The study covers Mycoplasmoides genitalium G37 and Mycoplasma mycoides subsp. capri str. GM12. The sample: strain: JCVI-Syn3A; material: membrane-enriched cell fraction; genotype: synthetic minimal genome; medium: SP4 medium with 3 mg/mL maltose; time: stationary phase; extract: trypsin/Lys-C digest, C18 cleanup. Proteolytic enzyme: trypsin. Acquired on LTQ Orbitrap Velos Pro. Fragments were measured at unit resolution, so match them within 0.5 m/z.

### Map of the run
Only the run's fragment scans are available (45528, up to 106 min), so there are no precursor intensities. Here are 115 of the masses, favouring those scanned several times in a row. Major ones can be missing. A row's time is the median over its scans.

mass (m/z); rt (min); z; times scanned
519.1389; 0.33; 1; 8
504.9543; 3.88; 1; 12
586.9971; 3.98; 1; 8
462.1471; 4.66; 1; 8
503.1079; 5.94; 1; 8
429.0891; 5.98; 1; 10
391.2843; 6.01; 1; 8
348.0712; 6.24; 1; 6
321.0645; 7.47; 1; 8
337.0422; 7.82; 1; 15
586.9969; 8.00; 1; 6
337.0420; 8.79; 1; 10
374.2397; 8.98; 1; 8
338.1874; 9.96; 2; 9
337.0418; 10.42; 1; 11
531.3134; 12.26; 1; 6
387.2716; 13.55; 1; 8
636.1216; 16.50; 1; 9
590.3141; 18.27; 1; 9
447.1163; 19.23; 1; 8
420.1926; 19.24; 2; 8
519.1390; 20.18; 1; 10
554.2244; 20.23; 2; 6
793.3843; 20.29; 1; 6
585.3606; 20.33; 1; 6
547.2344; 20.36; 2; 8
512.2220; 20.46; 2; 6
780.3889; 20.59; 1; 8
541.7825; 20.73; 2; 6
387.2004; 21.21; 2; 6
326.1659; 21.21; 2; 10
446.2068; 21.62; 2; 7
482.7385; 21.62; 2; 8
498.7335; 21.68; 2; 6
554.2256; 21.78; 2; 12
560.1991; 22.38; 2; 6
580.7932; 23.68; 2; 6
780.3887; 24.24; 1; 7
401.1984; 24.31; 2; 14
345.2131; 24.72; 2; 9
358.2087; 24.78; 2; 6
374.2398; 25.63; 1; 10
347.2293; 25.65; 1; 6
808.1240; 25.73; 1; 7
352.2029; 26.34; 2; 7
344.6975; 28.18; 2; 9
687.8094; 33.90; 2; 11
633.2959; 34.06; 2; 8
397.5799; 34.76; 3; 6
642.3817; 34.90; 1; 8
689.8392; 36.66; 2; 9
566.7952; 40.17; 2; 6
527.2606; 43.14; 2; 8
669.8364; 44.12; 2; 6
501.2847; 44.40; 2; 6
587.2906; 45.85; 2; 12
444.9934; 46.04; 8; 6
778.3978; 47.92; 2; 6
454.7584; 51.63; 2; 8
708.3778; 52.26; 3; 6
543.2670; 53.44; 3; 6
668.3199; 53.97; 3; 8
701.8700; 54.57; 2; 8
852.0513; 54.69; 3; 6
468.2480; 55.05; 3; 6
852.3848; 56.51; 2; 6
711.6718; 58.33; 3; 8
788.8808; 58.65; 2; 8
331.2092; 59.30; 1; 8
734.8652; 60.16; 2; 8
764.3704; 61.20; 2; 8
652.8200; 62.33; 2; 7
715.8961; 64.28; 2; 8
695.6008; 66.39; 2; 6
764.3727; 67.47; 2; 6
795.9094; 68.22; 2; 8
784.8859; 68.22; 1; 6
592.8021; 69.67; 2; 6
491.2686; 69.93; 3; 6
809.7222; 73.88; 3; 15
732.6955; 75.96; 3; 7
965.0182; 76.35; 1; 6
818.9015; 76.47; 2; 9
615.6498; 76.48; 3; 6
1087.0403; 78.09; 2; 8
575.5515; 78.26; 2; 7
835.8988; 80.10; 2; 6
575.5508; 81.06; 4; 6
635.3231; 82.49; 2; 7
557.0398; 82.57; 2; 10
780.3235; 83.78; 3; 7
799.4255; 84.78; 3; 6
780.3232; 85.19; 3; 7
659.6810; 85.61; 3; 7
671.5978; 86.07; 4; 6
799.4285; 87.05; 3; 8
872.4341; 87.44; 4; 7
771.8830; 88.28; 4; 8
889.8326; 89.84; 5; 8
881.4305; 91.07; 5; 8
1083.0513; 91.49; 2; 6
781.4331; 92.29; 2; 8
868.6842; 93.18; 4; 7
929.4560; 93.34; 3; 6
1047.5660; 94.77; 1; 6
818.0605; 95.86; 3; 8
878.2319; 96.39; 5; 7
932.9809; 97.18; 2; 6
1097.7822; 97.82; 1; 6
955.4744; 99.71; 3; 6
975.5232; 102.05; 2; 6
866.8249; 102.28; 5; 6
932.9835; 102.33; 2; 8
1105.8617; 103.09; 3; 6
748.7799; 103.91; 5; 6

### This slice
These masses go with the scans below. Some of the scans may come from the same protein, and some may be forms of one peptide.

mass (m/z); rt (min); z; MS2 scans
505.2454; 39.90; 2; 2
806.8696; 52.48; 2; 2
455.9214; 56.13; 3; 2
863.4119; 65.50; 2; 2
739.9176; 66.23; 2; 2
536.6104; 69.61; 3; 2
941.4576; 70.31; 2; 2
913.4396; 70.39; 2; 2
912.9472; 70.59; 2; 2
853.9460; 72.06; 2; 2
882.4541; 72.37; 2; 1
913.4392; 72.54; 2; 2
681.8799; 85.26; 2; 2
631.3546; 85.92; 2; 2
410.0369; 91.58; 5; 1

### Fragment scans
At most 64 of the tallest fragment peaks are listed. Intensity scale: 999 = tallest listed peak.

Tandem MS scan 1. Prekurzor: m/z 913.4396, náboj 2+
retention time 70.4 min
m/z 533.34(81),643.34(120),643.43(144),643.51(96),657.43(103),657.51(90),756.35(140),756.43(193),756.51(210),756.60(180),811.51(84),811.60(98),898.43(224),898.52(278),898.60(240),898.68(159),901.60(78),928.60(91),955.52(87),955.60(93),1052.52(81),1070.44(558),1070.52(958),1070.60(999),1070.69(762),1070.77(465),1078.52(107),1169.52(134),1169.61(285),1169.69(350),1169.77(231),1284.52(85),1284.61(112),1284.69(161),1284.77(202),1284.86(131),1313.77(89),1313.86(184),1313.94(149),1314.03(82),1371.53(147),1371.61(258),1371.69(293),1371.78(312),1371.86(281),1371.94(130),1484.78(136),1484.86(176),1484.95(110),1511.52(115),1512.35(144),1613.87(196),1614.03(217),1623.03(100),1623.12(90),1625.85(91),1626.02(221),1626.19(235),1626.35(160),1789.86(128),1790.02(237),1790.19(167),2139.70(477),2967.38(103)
Proposed peptide: VIEISDVN[Deamidated]GSDYSLEGK
Assignment confidence: 0.90
Other candidates: -
Peak annotations:
mz,ion
1070.60,y10
1169.69,y11
1371.78,y13
898.52,y8
1614.03,y15
756.51,b7
1284.77,y12
1484.86,y14
657.43,b6
1623.03,b15
811.60,y7
955.60,y9
928.60,b9
1052.52,y10-H2O
533.34,y5

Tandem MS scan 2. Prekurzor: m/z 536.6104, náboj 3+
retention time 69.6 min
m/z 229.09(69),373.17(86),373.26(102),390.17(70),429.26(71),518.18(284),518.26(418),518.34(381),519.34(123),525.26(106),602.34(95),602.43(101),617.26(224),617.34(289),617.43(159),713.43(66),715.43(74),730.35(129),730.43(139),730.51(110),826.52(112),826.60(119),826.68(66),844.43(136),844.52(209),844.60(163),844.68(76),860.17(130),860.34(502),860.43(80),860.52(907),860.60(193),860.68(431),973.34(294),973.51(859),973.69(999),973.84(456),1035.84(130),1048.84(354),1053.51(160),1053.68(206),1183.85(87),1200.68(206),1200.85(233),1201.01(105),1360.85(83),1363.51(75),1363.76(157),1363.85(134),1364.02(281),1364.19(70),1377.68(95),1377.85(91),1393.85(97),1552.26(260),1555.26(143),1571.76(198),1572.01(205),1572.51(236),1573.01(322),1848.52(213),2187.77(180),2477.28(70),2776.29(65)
Proposed peptide: EDYQVIDEKDLLK
Assignment confidence: 0.90
Other candidates: -
Peak annotations:
mz,ion
973.69,y8
860.52,y7
518.26,b4-H2O
617.34,b5-H2O
1364.02,y11
1200.85,y10
730.43,b6-H2O
1183.85,y10-NH3
373.17,y3 or y6++
390.17,b3-H2O

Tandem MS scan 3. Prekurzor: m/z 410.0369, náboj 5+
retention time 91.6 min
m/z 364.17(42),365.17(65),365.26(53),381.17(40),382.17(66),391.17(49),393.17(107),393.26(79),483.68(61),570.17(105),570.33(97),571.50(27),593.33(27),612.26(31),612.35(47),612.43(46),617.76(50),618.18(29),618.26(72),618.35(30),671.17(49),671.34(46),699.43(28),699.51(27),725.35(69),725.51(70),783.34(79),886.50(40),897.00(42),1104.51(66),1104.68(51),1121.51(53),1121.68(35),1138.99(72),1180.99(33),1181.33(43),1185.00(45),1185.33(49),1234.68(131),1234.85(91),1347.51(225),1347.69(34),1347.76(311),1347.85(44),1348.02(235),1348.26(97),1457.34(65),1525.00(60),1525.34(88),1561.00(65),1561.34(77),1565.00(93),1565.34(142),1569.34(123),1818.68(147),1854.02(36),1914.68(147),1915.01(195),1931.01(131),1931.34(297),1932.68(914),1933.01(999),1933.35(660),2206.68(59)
Proposed peptide: INKEITLLQHMILASHGK
Assignment confidence: 0.90
Other candidates: -
Peak annotations:
mz,ion
1933.01,y17
1347.76,y12
1915.01,y17-H2O
1234.68,y11
570.33,a5
725.51,y7
1104.51,y10-NH3
483.68,y13+++
1121.51,y10
617.76,y11++
612.35,y6
699.43,b6

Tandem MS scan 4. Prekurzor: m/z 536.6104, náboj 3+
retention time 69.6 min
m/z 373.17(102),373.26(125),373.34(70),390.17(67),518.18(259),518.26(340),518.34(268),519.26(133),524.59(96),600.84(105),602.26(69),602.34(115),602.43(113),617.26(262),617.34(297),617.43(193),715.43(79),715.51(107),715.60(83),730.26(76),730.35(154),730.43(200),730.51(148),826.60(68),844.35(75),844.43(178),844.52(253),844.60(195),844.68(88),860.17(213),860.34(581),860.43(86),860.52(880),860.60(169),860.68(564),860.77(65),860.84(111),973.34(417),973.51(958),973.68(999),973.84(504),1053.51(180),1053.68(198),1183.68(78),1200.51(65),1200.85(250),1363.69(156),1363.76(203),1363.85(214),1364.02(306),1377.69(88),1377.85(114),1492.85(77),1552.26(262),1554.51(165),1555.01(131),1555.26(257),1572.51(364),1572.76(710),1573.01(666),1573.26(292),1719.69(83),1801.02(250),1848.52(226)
The same precursor as scan 2 and at about the same time. Recurring here: that scan's y7, y8, y10 and y11.
Proposed peptide: EDYQVIDEKDLLK
Assignment confidence: 0.85
Other candidates: -
Peak annotations:
mz,ion
973.68,y8
860.52,y7
518.26,b4-H2O
1364.02,y11
617.34,b5-H2O
1200.85,y10
730.43,b6-H2O
600.84,y10++
373.17,y3 or y6++
1183.68,y10-NH3
390.17,b3-H2O

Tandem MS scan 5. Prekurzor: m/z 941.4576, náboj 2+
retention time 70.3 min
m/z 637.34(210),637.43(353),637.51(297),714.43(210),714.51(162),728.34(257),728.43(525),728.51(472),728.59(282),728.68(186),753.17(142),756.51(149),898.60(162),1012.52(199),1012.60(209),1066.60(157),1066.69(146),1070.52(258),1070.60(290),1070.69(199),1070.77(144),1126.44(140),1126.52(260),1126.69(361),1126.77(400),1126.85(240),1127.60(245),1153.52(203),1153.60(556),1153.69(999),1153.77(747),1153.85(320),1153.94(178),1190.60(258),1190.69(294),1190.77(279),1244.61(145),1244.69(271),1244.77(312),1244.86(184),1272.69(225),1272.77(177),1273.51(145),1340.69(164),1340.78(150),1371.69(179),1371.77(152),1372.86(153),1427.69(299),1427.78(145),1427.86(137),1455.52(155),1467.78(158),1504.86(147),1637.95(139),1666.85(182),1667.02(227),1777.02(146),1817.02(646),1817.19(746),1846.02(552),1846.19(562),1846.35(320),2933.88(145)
Proposed peptide: VIEISDVNGSDYSLE[Carbamidomethyl]GK
Assignment confidence: 0.30
Other candidates: -
Peak annotations:
mz,ion
728.43,a7
1126.77,y10
1427.69,y13
714.43,y13++
1012.60,y9
1340.69,y12
756.51,b7

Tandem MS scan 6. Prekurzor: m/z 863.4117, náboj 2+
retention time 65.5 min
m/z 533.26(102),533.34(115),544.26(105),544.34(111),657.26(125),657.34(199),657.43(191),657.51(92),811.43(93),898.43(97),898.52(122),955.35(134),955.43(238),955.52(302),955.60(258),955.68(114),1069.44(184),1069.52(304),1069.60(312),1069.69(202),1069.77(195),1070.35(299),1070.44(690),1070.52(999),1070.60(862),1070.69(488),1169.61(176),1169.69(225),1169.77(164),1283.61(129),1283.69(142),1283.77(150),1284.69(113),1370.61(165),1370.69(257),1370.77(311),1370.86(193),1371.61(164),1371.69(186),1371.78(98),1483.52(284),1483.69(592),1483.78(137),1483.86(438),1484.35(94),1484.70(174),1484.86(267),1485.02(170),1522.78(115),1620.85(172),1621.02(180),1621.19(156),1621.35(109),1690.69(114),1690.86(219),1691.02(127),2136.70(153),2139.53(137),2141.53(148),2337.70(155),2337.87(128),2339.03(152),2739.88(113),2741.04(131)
Against scan 1, this peptide measures about 100.06 Da lighter. Recurring here: scan 1's y5, y7, y8 and y9. Shifted by that mass: scan 1's b15 to 1522.78 (b14 here), y11 to 1069.60 (y10 here).
Proposed peptide: IEISDVNGSDYSLEGK
Assignment confidence: 0.90
Other candidates: -
Peak annotations:
mz,ion
1483.69,y14
1069.60,y10
1370.77,y13
955.52,y9
657.34,b6
1283.77,y12
898.52,y8
1522.78,b14
533.34,y5
1284.69,y12 isotope
811.43,y7

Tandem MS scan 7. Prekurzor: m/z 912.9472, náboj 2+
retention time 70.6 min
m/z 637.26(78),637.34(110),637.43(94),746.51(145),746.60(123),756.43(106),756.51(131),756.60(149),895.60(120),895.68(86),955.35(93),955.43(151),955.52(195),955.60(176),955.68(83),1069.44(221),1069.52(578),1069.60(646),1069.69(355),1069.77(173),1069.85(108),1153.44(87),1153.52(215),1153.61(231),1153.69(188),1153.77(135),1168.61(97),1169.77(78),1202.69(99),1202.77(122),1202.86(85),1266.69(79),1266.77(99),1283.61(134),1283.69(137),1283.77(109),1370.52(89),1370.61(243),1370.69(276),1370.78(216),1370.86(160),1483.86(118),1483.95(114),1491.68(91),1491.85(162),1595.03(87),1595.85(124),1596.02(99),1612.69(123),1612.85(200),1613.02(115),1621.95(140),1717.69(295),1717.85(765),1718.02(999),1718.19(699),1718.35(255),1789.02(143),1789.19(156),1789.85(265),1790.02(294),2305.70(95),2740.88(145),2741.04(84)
Compared with scan 6, the neutral mass is about 99.07 Da heavier. Recurring here: scan 6's y9, y10, y12, y13 and y14. Shifted by that mass: scan 6's b6 to 756.60 (b7 here), b14 to 1621.95 (b15 here).
Proposed peptide: VIEISDVNGSDYSLEGK
Assignment confidence: 0.90
Other candidates: -
Peak annotations:
mz,ion
1069.60,y10
1370.69,y13
1612.85,y15
955.52,y9
756.60,b7
1621.95,b15
1283.69,y12
1595.85,y15-NH3
1483.86,y14
1168.61,y11
1266.69,y12-NH3
1169.77,y11 isotope

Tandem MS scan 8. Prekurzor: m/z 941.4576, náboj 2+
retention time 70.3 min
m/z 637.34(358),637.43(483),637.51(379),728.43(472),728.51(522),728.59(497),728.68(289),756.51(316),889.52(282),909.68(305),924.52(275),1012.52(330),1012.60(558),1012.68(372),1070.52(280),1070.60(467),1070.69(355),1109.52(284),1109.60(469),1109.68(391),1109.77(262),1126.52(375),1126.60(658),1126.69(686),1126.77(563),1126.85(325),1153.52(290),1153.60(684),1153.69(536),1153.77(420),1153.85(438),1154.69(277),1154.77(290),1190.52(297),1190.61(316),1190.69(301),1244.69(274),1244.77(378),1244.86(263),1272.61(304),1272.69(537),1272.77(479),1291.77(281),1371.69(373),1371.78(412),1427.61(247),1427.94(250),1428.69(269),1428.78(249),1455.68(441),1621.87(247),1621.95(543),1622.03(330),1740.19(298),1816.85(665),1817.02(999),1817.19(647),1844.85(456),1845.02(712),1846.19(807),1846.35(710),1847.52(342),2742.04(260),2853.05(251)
Proposed peptide: VIEISDVNGSDYSLE[Carbamidomethyl]GK
Assignment confidence: 0.15
Other candidates: VIEISDVNGSD[Carbamidomethyl]YSLEGK 0.15; VIEISDVNGSDYSLEGK[Carbamidomethyl] 0.05
Peak annotations under the best match:
mz,ion
1126.69,y10
1012.60,y9
728.51,a7
756.51,b7
909.68,b9-H2O
1109.52,y10-NH3
1427.94,y13

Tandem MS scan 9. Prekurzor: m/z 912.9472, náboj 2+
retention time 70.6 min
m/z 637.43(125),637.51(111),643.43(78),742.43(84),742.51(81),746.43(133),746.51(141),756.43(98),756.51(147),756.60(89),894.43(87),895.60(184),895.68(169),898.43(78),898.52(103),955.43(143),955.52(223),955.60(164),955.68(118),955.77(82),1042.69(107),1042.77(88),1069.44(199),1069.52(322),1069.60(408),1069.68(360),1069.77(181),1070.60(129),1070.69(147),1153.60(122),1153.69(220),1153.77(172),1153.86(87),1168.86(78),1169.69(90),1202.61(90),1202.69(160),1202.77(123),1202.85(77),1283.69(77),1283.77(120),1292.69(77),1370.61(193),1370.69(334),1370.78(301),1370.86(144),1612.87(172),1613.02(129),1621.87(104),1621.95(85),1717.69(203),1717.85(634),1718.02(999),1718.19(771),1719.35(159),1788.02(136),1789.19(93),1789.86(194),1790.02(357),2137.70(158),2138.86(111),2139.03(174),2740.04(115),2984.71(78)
Same precursor as scan 7 and at about the same time. Recurring here: that scan's b7, b15, y9, y10, y11, y12, y13 and y15.
Proposed peptide: VIEISDVNGSDYSLEGK
Assignment confidence: 0.90
Other candidates: -
Peak annotations:
mz,ion
1069.60,y10
1370.69,y13
955.52,y9
1612.87,y15
756.51,b7
1283.77,y12
1621.87,b15
898.52,y8
742.43,y14++
1168.86,y11
1292.69,b12

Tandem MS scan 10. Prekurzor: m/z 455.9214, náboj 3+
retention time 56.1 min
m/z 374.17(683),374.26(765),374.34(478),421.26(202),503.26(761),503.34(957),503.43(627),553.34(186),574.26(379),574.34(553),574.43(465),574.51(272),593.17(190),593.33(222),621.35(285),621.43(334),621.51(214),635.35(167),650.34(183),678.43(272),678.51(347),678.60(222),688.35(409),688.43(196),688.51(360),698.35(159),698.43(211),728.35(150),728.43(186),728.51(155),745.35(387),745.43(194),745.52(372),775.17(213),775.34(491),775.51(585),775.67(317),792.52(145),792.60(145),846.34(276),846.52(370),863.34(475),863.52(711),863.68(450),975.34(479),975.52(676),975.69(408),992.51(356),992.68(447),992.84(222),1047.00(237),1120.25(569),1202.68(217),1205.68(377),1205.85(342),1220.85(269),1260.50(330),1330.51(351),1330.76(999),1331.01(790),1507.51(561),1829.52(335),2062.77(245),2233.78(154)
Proposed peptide: LGHISIGNAEINK
Assignment confidence: 0.99
Other candidates: -
Peak annotations:
mz,ion
503.34,y4
374.26,y3
863.52,b9
574.34,y5
992.68,b10
688.35,y6
745.35,y7
678.51,b7
621.43,b6
1202.68,b12-NH3
421.26,b4
728.43,y7-NH3
553.34,b11++
792.52,b8

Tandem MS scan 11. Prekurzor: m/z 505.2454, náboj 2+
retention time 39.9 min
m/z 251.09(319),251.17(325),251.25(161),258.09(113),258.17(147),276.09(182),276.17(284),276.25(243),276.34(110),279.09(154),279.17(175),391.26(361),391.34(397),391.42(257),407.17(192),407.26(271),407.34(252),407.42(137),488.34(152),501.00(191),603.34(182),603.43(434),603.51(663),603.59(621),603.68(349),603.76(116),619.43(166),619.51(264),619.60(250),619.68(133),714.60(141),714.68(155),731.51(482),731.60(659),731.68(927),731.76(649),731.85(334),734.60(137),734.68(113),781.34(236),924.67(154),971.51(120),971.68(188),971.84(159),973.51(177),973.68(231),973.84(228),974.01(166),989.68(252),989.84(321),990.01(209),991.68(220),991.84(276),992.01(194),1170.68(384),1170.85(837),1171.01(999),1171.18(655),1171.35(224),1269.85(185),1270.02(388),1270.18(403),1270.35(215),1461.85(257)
Proposed peptide: DYQVIDEK
Assignment confidence: 0.30
Other candidates: -
Peak annotations:
mz,ion
731.68,y6
603.51,y5
391.34,y3
251.17,a2
276.17,y2
407.26,b3
619.51,b5
279.17,b2
488.34,b4-H2O
714.60,y6-NH3
734.60,b6

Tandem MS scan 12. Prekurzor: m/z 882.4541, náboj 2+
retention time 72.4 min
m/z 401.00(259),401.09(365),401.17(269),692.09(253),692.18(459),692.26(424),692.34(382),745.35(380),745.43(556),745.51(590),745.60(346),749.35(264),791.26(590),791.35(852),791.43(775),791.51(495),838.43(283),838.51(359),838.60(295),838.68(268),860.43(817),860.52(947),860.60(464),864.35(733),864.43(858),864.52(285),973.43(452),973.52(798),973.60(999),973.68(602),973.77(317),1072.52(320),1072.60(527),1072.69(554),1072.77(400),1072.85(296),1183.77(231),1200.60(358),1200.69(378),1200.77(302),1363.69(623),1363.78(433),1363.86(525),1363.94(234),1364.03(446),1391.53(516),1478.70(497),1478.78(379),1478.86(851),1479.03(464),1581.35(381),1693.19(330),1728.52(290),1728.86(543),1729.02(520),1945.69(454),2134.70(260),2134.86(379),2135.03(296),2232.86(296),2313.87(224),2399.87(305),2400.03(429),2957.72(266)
Compared with scan 2, this peptide measures about 156.08 Da heavier. Recurring here: scan 2's y7, y8, y10 and y11.
Proposed peptide: [Carbamidomethyl]-VEDYQVIDEKDLLK
Assignment confidence: 0.60
Other candidates: VE[Carbamidomethyl]DYQVIDEKDLLK 0.10
Peak annotations under the best match:
mz,ion
973.60,y8
860.52,y7
791.35,b6
1478.86,y12
1363.69,y11
745.51,y6
1072.69,y9
1391.53,b11
692.18,b5
1200.69,y10
401.09,b3
1183.77,y10-NH3

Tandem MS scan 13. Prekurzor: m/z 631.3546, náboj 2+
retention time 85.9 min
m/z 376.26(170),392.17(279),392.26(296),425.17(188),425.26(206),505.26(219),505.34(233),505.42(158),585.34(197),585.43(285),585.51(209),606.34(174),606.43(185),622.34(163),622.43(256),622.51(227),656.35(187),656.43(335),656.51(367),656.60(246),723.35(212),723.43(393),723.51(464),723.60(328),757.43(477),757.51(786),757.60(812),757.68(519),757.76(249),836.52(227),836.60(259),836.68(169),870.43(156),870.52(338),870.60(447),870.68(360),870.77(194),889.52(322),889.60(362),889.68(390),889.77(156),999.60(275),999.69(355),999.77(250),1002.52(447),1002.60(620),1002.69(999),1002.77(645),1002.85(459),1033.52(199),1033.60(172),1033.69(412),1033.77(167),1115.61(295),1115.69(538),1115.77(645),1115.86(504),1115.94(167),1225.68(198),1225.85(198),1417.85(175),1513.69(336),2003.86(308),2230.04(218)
Proposed peptide: DLYITAPLDIK
Assignment confidence: 0.90
Other candidates: -
Peak annotations:
mz,ion
1002.69,b9
757.60,y7
1115.77,b10
870.60,y8
1033.69,y9
656.51,y6
392.26,b3
585.43,y5
622.43,precursor-H2O++
505.34,b4
606.43,b5

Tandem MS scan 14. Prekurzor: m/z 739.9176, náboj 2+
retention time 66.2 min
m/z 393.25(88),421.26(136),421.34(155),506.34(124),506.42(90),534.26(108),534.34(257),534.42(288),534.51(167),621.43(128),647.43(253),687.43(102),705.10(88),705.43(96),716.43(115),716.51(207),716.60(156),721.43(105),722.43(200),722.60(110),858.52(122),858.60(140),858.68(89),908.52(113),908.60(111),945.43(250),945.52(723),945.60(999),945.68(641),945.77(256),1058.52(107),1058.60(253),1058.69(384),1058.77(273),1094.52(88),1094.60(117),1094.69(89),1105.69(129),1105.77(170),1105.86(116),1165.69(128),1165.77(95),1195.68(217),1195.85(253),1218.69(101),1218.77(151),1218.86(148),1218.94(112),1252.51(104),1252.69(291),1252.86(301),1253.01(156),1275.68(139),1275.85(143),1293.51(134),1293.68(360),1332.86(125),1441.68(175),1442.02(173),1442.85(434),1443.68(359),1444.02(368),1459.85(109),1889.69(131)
Compared with scan 10, this peptide measures about 113.08 Da heavier. Moved by the same mass: scan 10's b4 to 534.42 (b5 here), b10 to 1105.77 (b11 here), y7 to 858.60 (y8 here).
Proposed peptide: LLGHISIGNAEINK
Assignment confidence: 0.99
Other candidates: -
Peak annotations:
mz,ion
945.60,y9
1058.69,y10
1252.86,y12
534.42,b5
1195.85,y11
716.51,b7-H2O
1105.77,b11
421.34,b4
1218.77,b12
858.60,y8
621.43,b6
1332.86,b13
506.34,a5
393.25,a4

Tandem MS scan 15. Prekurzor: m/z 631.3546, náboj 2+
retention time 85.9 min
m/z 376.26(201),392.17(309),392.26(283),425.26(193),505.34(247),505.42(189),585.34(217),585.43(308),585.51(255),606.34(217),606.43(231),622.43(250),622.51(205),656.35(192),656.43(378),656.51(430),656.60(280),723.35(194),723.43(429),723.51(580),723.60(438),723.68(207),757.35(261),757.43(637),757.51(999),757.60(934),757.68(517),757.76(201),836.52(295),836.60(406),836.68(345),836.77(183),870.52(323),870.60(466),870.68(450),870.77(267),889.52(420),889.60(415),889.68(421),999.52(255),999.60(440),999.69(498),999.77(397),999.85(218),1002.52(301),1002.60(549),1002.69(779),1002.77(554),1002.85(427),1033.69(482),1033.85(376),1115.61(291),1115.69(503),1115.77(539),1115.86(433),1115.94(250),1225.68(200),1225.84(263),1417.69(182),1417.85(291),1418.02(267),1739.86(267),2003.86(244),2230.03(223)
Same precursor as scan 13 and at about the same time. Shared peaks include scan 13's b5, b9, b10, y5, y6, y7, y8 and y9.
Proposed peptide: DLYITAPLDIK
Assignment confidence: 0.90
Other candidates: -
Peak annotations:
mz,ion
757.51,y7
1002.69,b9
1115.77,b10
1033.69,y9
870.60,y8
656.51,y6
392.17,b3
585.43,y5
622.43,precursor-H2O++
505.34,b4
606.43,b5

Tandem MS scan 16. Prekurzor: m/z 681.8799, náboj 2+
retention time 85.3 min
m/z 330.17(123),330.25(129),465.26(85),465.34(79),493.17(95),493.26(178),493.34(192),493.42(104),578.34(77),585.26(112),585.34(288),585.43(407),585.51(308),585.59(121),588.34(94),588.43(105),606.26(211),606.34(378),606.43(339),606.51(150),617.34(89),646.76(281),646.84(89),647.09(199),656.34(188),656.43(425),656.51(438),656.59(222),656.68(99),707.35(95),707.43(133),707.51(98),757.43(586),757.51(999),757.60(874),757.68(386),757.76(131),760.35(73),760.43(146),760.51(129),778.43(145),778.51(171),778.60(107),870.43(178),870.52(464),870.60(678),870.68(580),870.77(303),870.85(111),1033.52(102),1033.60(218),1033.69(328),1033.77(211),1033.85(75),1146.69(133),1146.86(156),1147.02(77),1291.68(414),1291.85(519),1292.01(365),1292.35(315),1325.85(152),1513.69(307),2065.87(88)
Against scan 13, this peptide measures about 101.05 Da heavier. The peaks in common include scan 13's y5, y6, y7, y8 and y9. Shifted by that mass: that scan's b3 to 493.34 (b4 here), b4 to 606.34 (b5 here), b5 to 707.43 (b6 here).
Proposed peptide: TDLYITAPLDIK
Assignment confidence: 0.99
Other candidates: -
Peak annotations:
mz,ion
757.51,y7
870.60,y8
656.51,y6
585.43,y5
606.34,b5
1033.69,y9
493.34,b4
778.51,b7
1146.86,y10
760.43,b7-H2O
707.43,b6
330.25,b3
588.43,b5-H2O
465.26,a4
578.34,a5

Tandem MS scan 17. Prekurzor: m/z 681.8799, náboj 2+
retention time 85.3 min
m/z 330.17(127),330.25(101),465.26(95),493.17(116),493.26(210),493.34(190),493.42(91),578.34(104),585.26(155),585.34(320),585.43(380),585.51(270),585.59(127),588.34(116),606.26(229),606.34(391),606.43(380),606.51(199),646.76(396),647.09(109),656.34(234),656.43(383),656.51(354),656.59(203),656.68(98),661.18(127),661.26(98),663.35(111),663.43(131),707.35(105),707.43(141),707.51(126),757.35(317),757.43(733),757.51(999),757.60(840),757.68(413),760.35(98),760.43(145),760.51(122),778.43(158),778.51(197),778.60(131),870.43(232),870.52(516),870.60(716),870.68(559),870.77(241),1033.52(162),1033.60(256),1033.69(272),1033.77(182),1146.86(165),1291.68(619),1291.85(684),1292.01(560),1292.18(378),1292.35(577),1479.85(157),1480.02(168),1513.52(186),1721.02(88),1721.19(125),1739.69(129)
Same precursor as scan 16 and at about the same time. Recurring here: that scan's b6, b7, y5, y6, y7, y8, y9 and y10.
Proposed peptide: TDLYITAPLDIK
Assignment confidence: 0.99
Other candidates: -
Peak annotations:
mz,ion
757.51,y7
870.60,y8
606.34,b5
656.43,y6
585.43,y5
1033.69,y9
493.26,b4
778.51,b7
1146.86,y10
760.43,b7-H2O
707.43,b6
330.17,b3
588.34,b5-H2O
578.34,a5
465.26,a4

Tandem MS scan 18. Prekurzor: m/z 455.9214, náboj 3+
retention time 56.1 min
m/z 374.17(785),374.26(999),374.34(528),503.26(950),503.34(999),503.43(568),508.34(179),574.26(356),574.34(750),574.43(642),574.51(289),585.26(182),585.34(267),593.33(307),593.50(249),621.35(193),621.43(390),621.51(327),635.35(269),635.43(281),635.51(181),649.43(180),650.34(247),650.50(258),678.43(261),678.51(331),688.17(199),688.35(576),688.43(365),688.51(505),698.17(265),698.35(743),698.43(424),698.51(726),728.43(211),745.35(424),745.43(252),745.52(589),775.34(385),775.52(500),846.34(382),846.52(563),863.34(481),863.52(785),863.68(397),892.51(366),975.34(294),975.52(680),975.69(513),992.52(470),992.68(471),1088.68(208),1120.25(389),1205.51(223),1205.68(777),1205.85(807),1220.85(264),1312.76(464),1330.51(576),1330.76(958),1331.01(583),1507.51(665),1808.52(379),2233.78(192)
Same precursor as scan 10 and at about the same time. The peaks in common include scan 10's b7, b9, b10, y3, y4, y5, y6 and y7.
Proposed peptide: LGHISIGNAEINK
Assignment confidence: 0.99
Other candidates: -
Peak annotations:
mz,ion
374.26,y3
503.34,y4
863.52,b9
574.34,y5
745.52,y7
688.35,y6
992.68,b10
621.43,b6
678.51,b7
728.43,y7-NH3
1088.68,b11-NH3
508.34,b5

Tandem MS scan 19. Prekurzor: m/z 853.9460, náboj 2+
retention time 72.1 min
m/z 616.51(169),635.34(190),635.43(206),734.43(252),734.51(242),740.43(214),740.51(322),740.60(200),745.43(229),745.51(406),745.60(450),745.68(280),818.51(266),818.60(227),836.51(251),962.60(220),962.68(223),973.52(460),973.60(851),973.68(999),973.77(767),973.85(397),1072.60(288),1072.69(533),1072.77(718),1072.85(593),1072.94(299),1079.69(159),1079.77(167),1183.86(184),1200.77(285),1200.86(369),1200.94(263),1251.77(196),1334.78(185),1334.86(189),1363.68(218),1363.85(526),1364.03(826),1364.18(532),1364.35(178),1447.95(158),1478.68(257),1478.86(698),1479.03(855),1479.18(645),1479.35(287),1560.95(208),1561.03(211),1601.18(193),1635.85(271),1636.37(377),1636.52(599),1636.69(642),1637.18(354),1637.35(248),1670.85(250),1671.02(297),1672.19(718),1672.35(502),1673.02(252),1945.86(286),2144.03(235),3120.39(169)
Relative to scan 2, this peptide measures about 99.07 Da heavier. Shared peaks include that scan's y8, y10 and y11.
Proposed peptide: VEDYQVIDEKDLLK
Assignment confidence: 0.90
Other candidates: -
Peak annotations:
mz,ion
973.68,y8
1479.03,y12
1364.03,y11
1072.77,y9
745.60,y6
1200.86,y10
734.43,b6
962.68,b8
1561.03,b13
635.43,b5
1334.86,b11
1183.86,y10-NH3
616.51,y5
1447.95,b12

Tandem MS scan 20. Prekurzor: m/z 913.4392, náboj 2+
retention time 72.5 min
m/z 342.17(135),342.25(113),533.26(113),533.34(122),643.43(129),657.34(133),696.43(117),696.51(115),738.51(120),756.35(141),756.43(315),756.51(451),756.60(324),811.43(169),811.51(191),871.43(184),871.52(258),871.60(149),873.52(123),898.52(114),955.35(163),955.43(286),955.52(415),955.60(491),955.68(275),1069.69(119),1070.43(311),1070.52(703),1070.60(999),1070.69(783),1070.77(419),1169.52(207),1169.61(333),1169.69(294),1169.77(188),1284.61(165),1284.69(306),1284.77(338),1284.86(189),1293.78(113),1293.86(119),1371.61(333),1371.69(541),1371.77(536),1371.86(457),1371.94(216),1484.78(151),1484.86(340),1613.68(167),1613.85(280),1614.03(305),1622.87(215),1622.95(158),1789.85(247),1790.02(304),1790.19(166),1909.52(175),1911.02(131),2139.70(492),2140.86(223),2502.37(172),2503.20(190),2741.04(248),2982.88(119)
The same precursor as scan 1, but 2 min later. The peaks in common include that scan's y8, y9, y10, y11, y12, y13, y14 and y15.
Proposed peptide: VIEISDVN[Deamidated]GSDYSLEGK
Assignment confidence: 0.90
Other candidates: -
Peak annotations:
mz,ion
1070.60,y10
1371.69,y13
955.60,y9
756.51,b7
1484.86,y14
1284.77,y12
1169.61,y11
1614.03,y15
871.52,b8
1622.87,b15
811.51,y7
342.17,b3
657.34,b6
533.34,y5
738.51,b7-H2O
1293.86,b12
696.43,y6
898.52,y8

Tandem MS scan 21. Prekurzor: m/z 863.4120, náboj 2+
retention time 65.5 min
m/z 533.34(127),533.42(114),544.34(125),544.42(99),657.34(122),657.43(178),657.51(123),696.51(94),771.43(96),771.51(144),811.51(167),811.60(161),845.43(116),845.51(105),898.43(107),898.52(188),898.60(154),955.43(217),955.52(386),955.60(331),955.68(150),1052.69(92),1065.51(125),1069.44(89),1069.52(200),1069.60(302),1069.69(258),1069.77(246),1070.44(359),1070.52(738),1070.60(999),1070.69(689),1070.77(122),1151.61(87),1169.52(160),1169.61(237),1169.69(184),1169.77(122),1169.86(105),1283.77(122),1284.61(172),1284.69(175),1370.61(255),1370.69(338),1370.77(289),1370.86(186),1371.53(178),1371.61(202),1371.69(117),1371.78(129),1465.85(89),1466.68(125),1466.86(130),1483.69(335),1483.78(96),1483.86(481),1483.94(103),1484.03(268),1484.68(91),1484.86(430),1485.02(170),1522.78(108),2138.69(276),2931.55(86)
Same precursor as scan 6 and at about the same time. Recurring here: scan 6's y5, y7, y8, y9, y10, y12, y13 and y14.
Proposed peptide: IEISDVNGSDYSLEGK
Assignment confidence: 0.90
Other candidates: -
Peak annotations:
mz,ion
1483.86,y14
955.52,y9
1370.69,y13
1069.60,y10
898.52,y8
657.43,b6
811.51,y7
771.51,b7
1466.86,y14-NH3
533.34,y5
1283.77,y12
1522.78,b14
696.51,y6
1052.69,y10-NH3
1465.85,y14-H2O
1151.61,y11-NH3

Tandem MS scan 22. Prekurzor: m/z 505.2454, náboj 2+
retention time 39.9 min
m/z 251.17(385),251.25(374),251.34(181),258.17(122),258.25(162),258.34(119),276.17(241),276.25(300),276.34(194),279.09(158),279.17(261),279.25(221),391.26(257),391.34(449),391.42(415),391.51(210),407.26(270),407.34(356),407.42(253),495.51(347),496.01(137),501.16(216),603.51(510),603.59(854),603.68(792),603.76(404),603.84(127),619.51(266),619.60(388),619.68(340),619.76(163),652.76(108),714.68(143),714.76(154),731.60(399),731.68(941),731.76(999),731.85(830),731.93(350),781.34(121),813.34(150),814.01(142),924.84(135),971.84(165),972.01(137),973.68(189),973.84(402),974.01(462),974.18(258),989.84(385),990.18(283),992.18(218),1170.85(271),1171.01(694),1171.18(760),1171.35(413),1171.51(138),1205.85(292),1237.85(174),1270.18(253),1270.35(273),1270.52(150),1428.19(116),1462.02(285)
Proposed peptide: unidentified

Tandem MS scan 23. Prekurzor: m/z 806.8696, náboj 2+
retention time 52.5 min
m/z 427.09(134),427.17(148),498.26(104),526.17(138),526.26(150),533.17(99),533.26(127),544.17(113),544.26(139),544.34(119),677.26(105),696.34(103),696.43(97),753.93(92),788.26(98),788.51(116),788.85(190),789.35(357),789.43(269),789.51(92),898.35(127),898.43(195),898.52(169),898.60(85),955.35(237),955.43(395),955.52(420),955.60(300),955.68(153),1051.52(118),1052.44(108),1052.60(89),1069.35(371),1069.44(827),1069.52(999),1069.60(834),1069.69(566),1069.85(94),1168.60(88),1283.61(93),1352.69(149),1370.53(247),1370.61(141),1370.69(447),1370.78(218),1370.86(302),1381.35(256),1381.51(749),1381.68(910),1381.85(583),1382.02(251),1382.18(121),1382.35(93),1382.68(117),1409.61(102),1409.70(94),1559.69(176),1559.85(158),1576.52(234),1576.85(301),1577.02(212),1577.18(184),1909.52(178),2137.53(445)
Against scan 6, this peptide measures about 113.08 Da lighter. Shared peaks include scan 6's y5, y8, y9, y10, y12 and y13. Shifted by that mass: scan 6's b6 to 544.26 (b5 here), b14 to 1409.61 (b13 here).
Proposed peptide: EISDVNGSDYSLEGK
Assignment confidence: 0.99
Other candidates: -
Peak annotations:
mz,ion
1069.52,y10
1370.69,y13
955.52,y9
898.43,y8
526.26,b5-H2O
1352.69,y13-H2O
427.17,b4-H2O
544.26,b5
533.26,y5
1051.52,y10-H2O
696.34,y6
1409.61,b13
1283.61,y12
1168.60,y11

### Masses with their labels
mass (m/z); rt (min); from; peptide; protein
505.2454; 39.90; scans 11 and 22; DYQVIDEK (only a guess); OB-fold nucleic acid binding domain protein (A0AAE2EI10), if the peptide is right
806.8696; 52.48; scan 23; EISDVNGSDYSLEGK; OB-fold nucleic acid binding domain protein (A0AAE2EI10)
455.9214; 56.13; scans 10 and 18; LGHISIGNAEINK; OB-fold nucleic acid binding domain protein (A0AAE2EI10)
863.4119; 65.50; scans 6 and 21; IEISDVNGSDYSLEGK; OB-fold nucleic acid binding domain protein (A0AAE2EI10)
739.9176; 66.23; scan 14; LLGHISIGNAEINK; OB-fold nucleic acid binding domain protein (A0AAE2EI10)
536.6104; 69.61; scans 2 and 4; EDYQVIDEKDLLK; OB-fold nucleic acid binding domain protein (A0AAE2EI10)
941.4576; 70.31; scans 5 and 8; VIEISDVNGSDYSLE[Carbamidomethyl]GK (only a guess); OB-fold nucleic acid binding domain protein (A0AAE2EI10), if the peptide is right
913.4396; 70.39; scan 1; VIEISDVN[Deamidated]GSDYSLEGK; OB-fold nucleic acid binding domain protein (A0AAE2EI10)
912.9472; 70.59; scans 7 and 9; VIEISDVNGSDYSLEGK; OB-fold nucleic acid binding domain protein (A0AAE2EI10)
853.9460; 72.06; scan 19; VEDYQVIDEKDLLK; OB-fold nucleic acid binding domain protein (A0AAE2EI10)
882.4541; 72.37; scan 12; [Carbamidomethyl]-VEDYQVIDEKDLLK (uncertain); OB-fold nucleic acid binding domain protein (A0AAE2EI10), if the peptide is right
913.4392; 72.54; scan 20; VIEISDVN[Deamidated]GSDYSLEGK; OB-fold nucleic acid binding domain protein (A0AAE2EI10)
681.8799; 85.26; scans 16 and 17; TDLYITAPLDIK; OB-fold nucleic acid binding domain protein (A0AAE2EI10)
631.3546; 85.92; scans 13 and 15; DLYITAPLDIK; OB-fold nucleic acid binding domain protein (A0AAE2EI10)
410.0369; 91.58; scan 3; INKEITLLQHMILASHGK; OB-fold nucleic acid binding domain protein (A0AAE2EI10)

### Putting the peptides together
- Scans 1, 2, 3, 4, 6, 7, 9, 10, 13, 14, 15, 16, 17, 18, 19, 20, 21 and 23: 10 peptides of OB-fold nucleic acid binding domain protein (TS59_0545, A0AAE2EI10, Mycoplasma mycoides). These scans cover residues 85-98, 104-115, 205-235 and 250-267 of its 326 residues. Scans 5, 8, 11 and 12 may belong here too.